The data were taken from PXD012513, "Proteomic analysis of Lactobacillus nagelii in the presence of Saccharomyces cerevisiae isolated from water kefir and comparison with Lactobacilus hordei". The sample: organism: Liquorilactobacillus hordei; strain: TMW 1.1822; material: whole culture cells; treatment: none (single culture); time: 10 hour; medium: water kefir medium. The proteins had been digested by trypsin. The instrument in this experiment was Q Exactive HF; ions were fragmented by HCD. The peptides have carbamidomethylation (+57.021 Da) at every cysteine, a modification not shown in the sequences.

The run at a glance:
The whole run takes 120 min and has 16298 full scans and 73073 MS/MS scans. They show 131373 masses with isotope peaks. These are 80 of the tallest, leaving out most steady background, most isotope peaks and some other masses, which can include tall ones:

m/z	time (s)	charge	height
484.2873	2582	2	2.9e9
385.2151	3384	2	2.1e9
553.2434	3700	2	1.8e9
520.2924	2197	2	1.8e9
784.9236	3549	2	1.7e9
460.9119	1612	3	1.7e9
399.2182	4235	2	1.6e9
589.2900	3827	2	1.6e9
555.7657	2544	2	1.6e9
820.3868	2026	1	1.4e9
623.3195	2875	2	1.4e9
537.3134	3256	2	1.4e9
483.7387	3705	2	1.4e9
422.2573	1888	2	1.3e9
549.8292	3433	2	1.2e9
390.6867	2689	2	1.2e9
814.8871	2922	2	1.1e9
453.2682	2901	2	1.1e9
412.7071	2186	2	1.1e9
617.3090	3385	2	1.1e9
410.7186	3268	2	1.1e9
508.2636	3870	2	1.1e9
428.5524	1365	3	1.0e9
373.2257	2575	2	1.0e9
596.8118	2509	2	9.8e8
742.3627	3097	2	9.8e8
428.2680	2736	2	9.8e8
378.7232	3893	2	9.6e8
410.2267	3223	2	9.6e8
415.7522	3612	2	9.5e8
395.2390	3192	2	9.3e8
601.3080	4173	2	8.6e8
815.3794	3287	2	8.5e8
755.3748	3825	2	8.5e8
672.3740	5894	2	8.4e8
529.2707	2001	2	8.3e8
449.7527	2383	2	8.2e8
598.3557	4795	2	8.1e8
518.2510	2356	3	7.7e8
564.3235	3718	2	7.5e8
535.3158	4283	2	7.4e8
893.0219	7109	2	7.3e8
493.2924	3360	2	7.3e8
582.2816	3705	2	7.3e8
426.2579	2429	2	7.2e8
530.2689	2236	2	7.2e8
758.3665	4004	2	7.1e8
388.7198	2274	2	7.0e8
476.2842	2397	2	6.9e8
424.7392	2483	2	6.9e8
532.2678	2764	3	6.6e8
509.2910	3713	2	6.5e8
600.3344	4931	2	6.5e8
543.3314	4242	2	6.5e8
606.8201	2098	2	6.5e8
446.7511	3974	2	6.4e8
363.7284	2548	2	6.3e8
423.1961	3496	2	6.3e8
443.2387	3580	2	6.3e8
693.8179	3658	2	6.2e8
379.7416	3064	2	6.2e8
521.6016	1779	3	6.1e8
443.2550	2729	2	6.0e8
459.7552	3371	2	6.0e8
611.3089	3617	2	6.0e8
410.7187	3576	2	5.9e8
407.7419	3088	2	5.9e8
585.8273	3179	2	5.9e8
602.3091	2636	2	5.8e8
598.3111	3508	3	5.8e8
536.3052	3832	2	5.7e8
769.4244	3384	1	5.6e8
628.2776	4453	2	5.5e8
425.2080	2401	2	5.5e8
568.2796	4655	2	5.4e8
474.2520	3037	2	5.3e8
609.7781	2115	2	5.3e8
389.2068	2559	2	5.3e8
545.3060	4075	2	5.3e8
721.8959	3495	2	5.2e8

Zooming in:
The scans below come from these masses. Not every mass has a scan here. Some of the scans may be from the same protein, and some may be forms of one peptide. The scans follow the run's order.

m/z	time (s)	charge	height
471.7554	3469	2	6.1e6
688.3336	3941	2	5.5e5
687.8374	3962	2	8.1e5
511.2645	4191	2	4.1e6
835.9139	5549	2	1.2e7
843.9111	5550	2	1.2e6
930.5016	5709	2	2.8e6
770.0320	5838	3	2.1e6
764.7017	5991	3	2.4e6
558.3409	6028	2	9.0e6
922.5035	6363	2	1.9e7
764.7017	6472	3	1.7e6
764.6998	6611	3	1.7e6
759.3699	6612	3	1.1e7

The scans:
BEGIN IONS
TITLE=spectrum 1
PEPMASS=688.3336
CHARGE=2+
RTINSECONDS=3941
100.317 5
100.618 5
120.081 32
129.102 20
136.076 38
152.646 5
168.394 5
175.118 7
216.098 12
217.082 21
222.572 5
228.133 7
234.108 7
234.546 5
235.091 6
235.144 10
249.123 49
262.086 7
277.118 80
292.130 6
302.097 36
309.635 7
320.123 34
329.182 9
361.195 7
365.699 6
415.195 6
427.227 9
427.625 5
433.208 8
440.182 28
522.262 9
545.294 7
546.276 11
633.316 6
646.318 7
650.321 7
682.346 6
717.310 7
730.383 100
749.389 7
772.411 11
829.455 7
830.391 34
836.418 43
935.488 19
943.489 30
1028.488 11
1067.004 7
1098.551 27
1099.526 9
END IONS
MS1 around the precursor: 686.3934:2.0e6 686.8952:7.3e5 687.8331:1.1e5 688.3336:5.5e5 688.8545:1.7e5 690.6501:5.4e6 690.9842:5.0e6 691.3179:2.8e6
Possible peptides: {"FEYVSVQVM[Oxidation]EK isolated at M+1": "confident"}
Peak labels:
mz,ion
120.081,immonium F
129.102,y1-18
136.076,immonium Y
228.133,int. VQ
249.123,a2
277.118,b2
440.182,b3
522.262,y4
650.321,y5
749.389,y6
836.418,y7
935.488,y8
1098.551,y9
1099.526,b9

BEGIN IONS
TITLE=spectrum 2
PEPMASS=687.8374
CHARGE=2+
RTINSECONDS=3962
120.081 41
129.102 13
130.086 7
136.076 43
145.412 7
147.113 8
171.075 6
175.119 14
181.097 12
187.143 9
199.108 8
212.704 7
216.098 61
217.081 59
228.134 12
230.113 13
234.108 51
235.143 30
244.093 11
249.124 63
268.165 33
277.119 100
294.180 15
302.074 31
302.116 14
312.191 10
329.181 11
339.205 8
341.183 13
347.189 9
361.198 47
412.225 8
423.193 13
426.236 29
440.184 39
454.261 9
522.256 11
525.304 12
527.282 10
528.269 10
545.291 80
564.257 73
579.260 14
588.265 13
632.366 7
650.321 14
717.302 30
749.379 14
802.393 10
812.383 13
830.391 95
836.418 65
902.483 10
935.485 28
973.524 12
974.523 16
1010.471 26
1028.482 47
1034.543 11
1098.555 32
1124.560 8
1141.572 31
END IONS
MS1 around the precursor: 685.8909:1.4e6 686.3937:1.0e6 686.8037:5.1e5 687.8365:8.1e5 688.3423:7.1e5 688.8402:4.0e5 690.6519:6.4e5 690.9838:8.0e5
Possible peptides: {"FEYVSVQVM[Oxidation]EK": "fairly confident"}
Peak labels:
mz,ion
120.081,immonium F
129.102,y1-18
130.086,y1-17
136.076,immonium Y
147.113,y1
249.124,a2
277.119,b2
423.193,y3
440.184,b3
522.256,y4
650.321,y5
749.379,y6
836.418,y7
935.485,y8
1098.555,y9

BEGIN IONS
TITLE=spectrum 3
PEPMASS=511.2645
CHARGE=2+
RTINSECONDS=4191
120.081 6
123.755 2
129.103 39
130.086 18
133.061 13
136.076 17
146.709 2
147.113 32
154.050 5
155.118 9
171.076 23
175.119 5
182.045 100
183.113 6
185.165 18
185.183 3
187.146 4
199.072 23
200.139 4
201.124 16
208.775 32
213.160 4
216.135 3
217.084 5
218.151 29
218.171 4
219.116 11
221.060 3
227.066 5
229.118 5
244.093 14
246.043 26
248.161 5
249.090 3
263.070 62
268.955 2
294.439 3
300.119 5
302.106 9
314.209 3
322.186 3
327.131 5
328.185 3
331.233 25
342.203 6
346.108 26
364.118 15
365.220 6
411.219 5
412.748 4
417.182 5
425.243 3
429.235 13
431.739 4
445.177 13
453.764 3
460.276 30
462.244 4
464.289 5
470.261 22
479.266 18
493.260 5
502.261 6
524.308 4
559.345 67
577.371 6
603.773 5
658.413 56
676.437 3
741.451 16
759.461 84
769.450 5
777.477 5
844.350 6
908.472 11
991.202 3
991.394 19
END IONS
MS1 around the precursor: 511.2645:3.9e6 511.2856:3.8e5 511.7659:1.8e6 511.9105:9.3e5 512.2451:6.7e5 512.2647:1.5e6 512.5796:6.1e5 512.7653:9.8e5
Possible peptides: {"DM[Oxidation]TVVELAK": "confident"}
Peak labels:
mz,ion
129.103,y1-18
130.086,y1-17
147.113,y1
199.072,b2-64
200.139,y2-18
201.124,y2-17
218.151,y2
229.118,int. VE
249.090,int. M[Oxidation]T
263.070,b2
300.119,b3-64
314.209,y3-17
328.185,int. VVE
331.233,y3
342.203,int. VEL
346.108,b3-18
364.118,b3
429.235,int. TVVE
445.177,b4-18
460.276,y4
479.266,prec-64^2
502.261,prec-18^2
559.345,y5
658.413,y6
741.451,y7-18
759.461,y7
Probably co-isolated: DQTVIVFAK (2+, m/z 510.79): b2 244.093, y3 365.220, y4 464.289, y5 577.371, y6 676.437

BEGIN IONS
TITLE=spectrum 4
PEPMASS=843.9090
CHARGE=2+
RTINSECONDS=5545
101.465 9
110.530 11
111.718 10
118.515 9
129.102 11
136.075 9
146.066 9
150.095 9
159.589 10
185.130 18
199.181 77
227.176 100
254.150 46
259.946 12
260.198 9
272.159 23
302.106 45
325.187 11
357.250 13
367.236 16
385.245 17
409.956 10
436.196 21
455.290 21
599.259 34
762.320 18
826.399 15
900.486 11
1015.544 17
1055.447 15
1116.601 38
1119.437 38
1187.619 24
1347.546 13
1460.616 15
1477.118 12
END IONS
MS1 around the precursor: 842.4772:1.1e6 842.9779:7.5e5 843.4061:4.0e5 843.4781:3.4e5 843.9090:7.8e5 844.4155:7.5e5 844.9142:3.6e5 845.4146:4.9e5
Possible peptides: {"LILDLNDQYYNM[Oxidation]R": "confident"}
Peak labels:
mz,ion
136.075,immonium Y
199.181,a2
227.176,b2
436.196,y3
455.290,b4
599.259,y4
762.320,y5
1055.447,y8-64
1119.437,y8
1347.546,y10

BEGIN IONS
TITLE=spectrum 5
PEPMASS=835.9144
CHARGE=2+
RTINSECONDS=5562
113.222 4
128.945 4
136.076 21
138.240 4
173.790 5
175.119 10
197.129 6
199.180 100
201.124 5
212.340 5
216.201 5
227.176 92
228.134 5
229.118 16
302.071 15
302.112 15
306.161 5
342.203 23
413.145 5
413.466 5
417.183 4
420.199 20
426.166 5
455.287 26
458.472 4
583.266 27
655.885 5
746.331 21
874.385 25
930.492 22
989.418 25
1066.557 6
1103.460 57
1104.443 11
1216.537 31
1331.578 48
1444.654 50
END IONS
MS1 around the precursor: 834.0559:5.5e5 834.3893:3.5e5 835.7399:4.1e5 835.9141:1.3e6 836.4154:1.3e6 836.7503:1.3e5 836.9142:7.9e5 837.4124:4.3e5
Compared with scan 4, this peptide measures about 15.99 Da lighter. Recurring here: that scan's b2 and b4. Moved by the same mass: that scan's y3 to 420.199, y4 to 583.266, y5 to 746.331, y8 to 1103.460, y10 to 1331.578.
Possible peptides: {"LILDLNDQYYNMR": "confident"}
Peak labels:
mz,ion
136.076,immonium Y
175.119,y1
199.180,a2
201.124,int. LD-28
227.176,b2
228.134,int. LN
229.118,int. LD
306.161,y2
342.203,int. ILD
420.199,y3
455.287,b4
583.266,y4
746.331,y5
874.385,y6
989.418,y7
1103.460,y8
1216.537,y9
1331.578,y10
1444.654,y11

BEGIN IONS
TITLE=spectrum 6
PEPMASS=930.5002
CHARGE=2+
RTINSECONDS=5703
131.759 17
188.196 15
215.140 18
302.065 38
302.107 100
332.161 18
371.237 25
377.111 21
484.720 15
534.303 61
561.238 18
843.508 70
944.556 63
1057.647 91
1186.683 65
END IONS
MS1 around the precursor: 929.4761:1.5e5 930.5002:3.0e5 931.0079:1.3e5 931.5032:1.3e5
Possible peptides: {"LAM[Oxidation]NDLEITPVIYPVR": "confident"}
Peak labels:
mz,ion
215.140,int. IT
332.161,b3
371.237,y3
377.111,int. M[Oxidation]ND
534.303,y4
561.238,b5
843.508,y7
944.556,y8
1057.647,y9
1186.683,y10

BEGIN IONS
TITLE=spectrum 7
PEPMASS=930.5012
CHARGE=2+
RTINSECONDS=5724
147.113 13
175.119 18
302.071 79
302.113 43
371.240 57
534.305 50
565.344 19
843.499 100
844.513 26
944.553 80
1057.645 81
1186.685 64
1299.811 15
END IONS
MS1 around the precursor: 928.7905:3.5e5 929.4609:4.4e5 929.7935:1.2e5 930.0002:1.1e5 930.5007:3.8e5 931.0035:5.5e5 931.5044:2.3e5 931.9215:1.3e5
The same precursor as scan 6 and at about the same time. Recurring here: scan 6's y3, y4, y7, y8, y9 and y10.
Possible peptides: {"LAM[Oxidation]NDLEITPVIYPVR": "fairly confident"}
Peak labels:
mz,ion
175.119,y1
371.240,y3
534.305,y4
843.499,y7
944.553,y8
1057.645,y9
1186.685,y10

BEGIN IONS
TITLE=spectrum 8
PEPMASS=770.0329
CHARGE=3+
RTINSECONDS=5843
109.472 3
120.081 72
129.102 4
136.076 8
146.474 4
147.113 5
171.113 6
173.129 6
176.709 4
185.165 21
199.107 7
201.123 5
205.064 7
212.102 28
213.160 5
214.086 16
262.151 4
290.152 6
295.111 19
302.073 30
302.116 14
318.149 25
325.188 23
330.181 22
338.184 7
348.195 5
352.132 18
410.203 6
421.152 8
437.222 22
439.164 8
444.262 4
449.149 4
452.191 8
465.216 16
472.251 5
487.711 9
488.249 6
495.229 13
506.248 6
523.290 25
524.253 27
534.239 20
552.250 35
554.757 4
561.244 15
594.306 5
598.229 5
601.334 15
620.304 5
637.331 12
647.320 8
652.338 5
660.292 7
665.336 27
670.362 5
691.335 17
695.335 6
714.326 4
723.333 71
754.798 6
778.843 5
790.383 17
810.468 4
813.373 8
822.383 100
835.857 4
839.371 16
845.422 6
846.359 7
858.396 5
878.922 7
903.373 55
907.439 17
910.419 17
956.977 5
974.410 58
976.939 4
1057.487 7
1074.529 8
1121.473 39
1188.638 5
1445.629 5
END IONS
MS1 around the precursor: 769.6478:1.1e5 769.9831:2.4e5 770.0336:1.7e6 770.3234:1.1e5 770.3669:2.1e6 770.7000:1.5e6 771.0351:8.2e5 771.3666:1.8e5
Possible peptides: {"ISFM[Oxidation]GLPTPNLFAGGENM[Oxidation]HSR": "fairly confident", "LSFM[Oxidation]GLPTPNLFAGGENM[Oxidation]HSR": "doubtful"}
Peak labels for the first candidate:
mz,ion
120.081,immonium F
171.113,int. GL
173.129,a2
199.107,int. PT
201.123,b2
205.064,int. M[Oxidation]G
212.102,int. PN
262.151,y2
295.111,int. FM[Oxidation]
318.149,int. M[Oxidation]GL
325.188,int. PNL
330.181,b3-18
348.195,b3
352.132,int. FM[Oxidation]G
410.203,int. PTPN
439.164,int. SFM[Oxidation]G
452.191,y8^2
465.216,int. FM[Oxidation]GL
487.711,y9^2
488.249,b5-64
495.229,b4
523.290,int. PTPNL
524.253,a5
534.239,b5-18
552.250,b5
561.244,y10^2
601.334,b6-64
647.320,b6-18
660.292,y5
665.336,b6
691.335,y13-64^2
714.326,y13-18^2
723.333,y13^2
790.383,y15-64^2
813.373,y15-18^2
822.383,y15^2
839.371,y8-64
845.422,b8-18
846.359,y7
878.922,y16^2
903.373,y8
907.439,y17^2
910.419,y9-64
974.410,y9
1057.487,y10-64
1074.529,b10
1121.473,y10

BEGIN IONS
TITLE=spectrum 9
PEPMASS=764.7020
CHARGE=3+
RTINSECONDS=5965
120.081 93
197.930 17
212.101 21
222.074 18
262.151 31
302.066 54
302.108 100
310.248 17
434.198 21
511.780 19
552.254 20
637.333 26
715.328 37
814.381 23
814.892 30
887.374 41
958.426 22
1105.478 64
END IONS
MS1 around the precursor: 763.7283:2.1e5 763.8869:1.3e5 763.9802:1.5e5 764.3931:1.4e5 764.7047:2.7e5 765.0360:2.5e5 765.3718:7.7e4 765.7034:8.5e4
Compared with scan 8, this peptide measures about 15.99 Da lighter. Recurring here: that scan's b5 and y2. Moved by the same mass, divided by the ion's charge: that scan's y8 to 887.374, y9 to 958.426, y10 to 1105.478, y13^2 to 715.328, y15^2 to 814.381.
Possible peptides: {"ISFM[Oxidation]GLPTPNLFAGGENMHSR": "fairly confident", "LSFM[Oxidation]GLPTPNLFAGGENMHSR": "doubtful"}
Peak labels for the first candidate:
mz,ion
120.081,immonium F
212.101,int. PN
262.151,y2
552.254,b5
715.328,y13^2
814.381,y15^2
887.374,y8
958.426,y9
1105.478,y10

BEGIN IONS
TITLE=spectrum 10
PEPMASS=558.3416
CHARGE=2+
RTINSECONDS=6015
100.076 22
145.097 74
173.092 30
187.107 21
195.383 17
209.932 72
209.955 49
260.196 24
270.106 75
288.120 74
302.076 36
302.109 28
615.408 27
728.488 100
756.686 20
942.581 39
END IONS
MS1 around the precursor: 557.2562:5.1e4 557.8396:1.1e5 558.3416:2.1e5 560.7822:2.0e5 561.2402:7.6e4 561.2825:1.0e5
Possible peptides: {"ATDVILEIIK isolated at M+1": "confident"}
Peak labels:
mz,ion
145.097,a2
173.092,b2
260.196,y2
270.106,b3-18
288.120,b3
615.408,y5
728.488,y6
942.581,y8

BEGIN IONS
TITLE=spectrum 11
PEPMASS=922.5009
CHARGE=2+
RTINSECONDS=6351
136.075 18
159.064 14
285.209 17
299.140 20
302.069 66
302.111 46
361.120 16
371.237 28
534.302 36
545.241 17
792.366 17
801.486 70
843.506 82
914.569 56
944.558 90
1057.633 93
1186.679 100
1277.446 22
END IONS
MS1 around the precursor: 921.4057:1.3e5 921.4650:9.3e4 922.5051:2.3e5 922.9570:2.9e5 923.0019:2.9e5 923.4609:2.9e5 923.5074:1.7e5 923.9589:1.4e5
Compared with scan 6, this peptide measures about 16.00 Da lighter. The peaks in common include that scan's y3, y4, y7, y8, y9 and y10. Shifted by that mass: that scan's b5 to 545.241.
Possible peptides: {"LAMNDLEITPVIYPVR": "fairly confident"}
Peak labels:
mz,ion
136.075,immonium Y
361.120,int. MND
371.237,y3
534.302,y4
545.241,b5
843.506,y7
944.558,y8
1057.633,y9
1186.679,y10

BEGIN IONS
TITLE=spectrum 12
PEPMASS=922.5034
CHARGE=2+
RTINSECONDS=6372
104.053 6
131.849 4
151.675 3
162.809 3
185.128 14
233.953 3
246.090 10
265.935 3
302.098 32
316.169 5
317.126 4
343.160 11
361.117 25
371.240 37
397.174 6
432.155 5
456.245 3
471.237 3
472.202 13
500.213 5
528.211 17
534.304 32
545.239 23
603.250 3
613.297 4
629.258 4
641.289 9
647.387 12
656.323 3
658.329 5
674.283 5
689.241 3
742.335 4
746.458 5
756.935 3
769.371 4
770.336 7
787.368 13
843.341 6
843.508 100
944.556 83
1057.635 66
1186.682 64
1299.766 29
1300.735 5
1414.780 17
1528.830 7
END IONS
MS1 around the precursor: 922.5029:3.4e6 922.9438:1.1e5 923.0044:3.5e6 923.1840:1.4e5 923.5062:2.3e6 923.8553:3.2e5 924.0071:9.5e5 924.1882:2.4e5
Same precursor as scan 11 and at about the same time. The peaks in common include scan 11's b5, y3, y4, y7, y8, y9 and y10.
Possible peptides: {"LAMNDLEITPVIYPVR": "confident"}
Peak labels:
mz,ion
104.053,immonium M
185.128,b2
246.090,int. MN
316.169,b3
317.126,int. AMN
343.160,int. NDL
361.117,int. MND
371.240,y3
432.155,int. AMND
472.202,int. NDLE
528.211,b5-17
534.304,y4
545.239,b5
641.289,b6-17
647.387,y5
658.329,b6
746.458,y6
770.336,b7-17
787.368,b7
843.508,y7
944.556,y8
1057.635,y9
1186.682,y10
1299.766,y11
1414.780,y12
1528.830,y13

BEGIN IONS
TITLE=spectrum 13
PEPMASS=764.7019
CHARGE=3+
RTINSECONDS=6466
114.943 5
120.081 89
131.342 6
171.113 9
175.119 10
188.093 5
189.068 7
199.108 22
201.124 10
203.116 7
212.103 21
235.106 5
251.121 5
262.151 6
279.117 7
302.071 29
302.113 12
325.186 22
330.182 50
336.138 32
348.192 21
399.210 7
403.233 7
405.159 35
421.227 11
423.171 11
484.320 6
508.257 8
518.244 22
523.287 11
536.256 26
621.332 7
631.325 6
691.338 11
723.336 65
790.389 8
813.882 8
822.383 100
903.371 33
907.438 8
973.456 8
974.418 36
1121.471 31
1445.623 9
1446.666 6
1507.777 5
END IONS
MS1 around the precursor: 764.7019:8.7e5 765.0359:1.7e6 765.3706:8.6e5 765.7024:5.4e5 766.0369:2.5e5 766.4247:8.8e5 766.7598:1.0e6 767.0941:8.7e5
Compared with scan 8, the neutral mass is about 15.99 Da lighter. The peaks in common include scan 8's b3, y2, y8, y9, y10, y13^2, y15^2 and y17^2. Shifted by that mass: scan 8's b5 to 536.256.
Possible peptides: {"ISFMGLPTPNLFAGGENM[Oxidation]HSR": "fairly confident", "LSFMGLPTPNLFAGGENM[Oxidation]HSR": "doubtful"}
Peak labels for the first candidate:
mz,ion
120.081,immonium F
171.113,int. GL
175.119,y1
189.068,int. MG
199.108,int. PT
201.124,b2
212.103,int. PN
235.106,int. SF
251.121,int. FM-28
262.151,y2
279.117,int. FM
325.186,int. PNL
330.182,b3-18
336.138,int. FMG
348.192,b3
399.210,y3
423.171,int. SFMG
508.257,a5
518.244,b5-18
523.287,int. PTPNL
536.256,b5
631.325,b6-18
691.338,y13-64^2
723.336,y13^2
790.389,y15-64^2
813.882,y15-17^2
822.383,y15^2
903.371,y8
907.438,y17^2
974.418,y9
1121.471,y10

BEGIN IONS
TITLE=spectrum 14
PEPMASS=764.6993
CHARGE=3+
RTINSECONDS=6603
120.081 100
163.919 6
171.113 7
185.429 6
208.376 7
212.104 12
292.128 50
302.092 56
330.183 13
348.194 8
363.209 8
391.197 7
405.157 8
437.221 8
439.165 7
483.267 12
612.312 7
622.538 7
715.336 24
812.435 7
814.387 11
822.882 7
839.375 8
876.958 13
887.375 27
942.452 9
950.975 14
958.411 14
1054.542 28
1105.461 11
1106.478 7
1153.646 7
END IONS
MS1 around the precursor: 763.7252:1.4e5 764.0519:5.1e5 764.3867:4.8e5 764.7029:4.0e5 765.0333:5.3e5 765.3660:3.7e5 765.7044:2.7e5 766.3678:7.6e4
Same precursor as scan 9, but 11 min later. The peaks in common include scan 9's y8, y9, y13^2 and y15^2.
Possible peptides: {"ISFM[Oxidation]GLPTPNLFAGGENMHSR": "fairly confident", "LSFM[Oxidation]GLPTPNLFAGGENMHSR": "doubtful"}
Peak labels for the first candidate:
mz,ion
120.081,immonium F
330.183,b3-18
348.194,b3
439.165,int. SFM[Oxidation]G
715.336,y13^2
814.387,y15^2
887.375,y8
958.411,y9

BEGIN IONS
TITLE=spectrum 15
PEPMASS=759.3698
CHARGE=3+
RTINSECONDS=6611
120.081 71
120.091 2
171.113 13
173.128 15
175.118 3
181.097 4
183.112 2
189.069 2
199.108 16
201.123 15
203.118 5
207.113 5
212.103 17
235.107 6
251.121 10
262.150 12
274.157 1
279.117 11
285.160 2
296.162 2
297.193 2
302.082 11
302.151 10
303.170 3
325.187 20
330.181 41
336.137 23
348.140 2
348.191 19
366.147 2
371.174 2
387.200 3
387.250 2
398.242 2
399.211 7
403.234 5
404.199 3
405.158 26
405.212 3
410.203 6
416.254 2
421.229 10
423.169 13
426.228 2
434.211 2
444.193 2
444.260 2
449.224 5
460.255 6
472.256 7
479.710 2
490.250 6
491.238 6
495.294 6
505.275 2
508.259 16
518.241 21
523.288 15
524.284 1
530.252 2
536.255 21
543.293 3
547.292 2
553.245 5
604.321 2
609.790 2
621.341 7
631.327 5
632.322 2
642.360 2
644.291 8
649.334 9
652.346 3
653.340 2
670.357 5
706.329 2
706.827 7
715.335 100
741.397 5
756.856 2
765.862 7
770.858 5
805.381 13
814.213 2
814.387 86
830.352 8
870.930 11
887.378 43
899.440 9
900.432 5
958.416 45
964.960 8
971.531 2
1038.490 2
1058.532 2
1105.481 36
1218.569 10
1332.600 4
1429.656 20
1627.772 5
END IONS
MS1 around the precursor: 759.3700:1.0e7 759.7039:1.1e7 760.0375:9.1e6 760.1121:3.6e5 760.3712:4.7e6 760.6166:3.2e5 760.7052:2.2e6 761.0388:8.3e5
Compared with scan 14, the neutral mass is about 15.99 Da lighter. Recurring here: scan 14's b3, y8, y9, y13^2 and y15^2.
Possible peptides: {"ISFMGLPTPNLFAGGENMHSR": "fairly confident", "LSFMGLPTPNLFAGGENMHSR": "doubtful"}
Peak labels for the first candidate:
mz,ion
120.081,immonium F
171.113,int. GL
173.128,a2
175.118,y1
181.097,int. PT-18
183.112,b2-18
189.069,int. MG
199.108,int. PT
201.123,b2
207.113,int. SF-28
212.103,int. PN
235.107,int. SF
251.121,int. FM-28
262.150,y2
279.117,int. FM
296.162,int. PTP
302.151,int. MGL
325.187,int. PNL
330.181,b3-18
336.137,int. FMG
348.140,int. SFM-18
348.191,b3
366.147,int. SFM
399.211,y3
410.203,int. PTPN
423.169,int. SFMG
444.193,y8^2
449.224,int. FMGL
472.256,int. PNLF
479.710,y9^2
508.259,a5
518.241,b5-18
523.288,int. PTPNL
530.252,y4
536.255,b5
543.293,int. PNLFA
553.245,y10^2
609.790,y11^2
621.341,a6
631.327,b6-18
644.291,y5
649.334,b6
670.357,int. PTPNLF
706.329,y13-18^2
706.827,y13-17^2
715.335,y13^2
756.856,y14-18^2
765.862,y14^2
805.381,y15-18^2
814.387,y15^2
830.352,y7
870.930,y16^2
887.378,y8
899.440,y17^2
958.416,y9
964.960,y18^2
1038.490,y19^2
1058.532,b10
1105.481,y10
1218.569,y11
1332.600,y12
1429.656,y13
1627.772,y15

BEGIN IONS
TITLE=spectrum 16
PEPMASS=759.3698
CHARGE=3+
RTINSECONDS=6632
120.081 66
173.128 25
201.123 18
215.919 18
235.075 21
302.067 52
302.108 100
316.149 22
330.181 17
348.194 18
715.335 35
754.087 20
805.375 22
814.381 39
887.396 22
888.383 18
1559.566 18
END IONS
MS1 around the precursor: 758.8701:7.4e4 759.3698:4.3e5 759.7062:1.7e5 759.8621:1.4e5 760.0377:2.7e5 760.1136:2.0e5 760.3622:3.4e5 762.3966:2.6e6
The same precursor as scan 15 and at about the same time. Recurring here: that scan's b2, b3, y8, y13^2 and y15^2.
Possible peptides: {"ISFMGLPTPNLFAGGENMHSR": "fairly confident", "LSFMGLPTPNLFAGGENMHSR": "doubtful"}
Peak labels for the first candidate:
mz,ion
120.081,immonium F
173.128,a2
201.123,b2
330.181,b3-18
348.194,b3
715.335,y13^2
805.375,y15-18^2
814.381,y15^2
887.396,y8

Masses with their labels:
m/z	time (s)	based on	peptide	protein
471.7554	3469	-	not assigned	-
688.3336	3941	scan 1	FEYVSVQVM[Oxidation]EK isolated at M+1	pepT
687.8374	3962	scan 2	FEYVSVQVM[Oxidation]EK	pepT
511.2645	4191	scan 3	DM[Oxidation]TVVELAK	pepT
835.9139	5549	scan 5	LILDLNDQYYNMR	pepT
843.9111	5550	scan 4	LILDLNDQYYNM[Oxidation]R	pepT
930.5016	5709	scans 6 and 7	LAM[Oxidation]NDLEITPVIYPVR	pepT
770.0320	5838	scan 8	ISFM[Oxidation]GLPTPNLFAGGENM[Oxidation]HSR	pepT
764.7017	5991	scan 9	ISFM[Oxidation]GLPTPNLFAGGENMHSR	pepT
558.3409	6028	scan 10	ATDVILEIIK isolated at M+1	pepT
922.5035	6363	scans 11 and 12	LAMNDLEITPVIYPVR	pepT
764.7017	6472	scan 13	ISFMGLPTPNLFAGGENM[Oxidation]HSR	pepT
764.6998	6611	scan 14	ISFM[Oxidation]GLPTPNLFAGGENMHSR	pepT
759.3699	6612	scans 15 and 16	ISFMGLPTPNLFAGGENMHSR	pepT

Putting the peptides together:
- Scans 1, 2, 3, 4, 5, 6, 7, 8, 9, 10, 11, 12, 13, 14, 15 and 16: 6 peptides of Peptidase T (pepT, A0A3Q8CYM1, Liquorilactobacillus hordei). These scans cover residues 317-329, 335-359 and 367-408 of its 415 residues.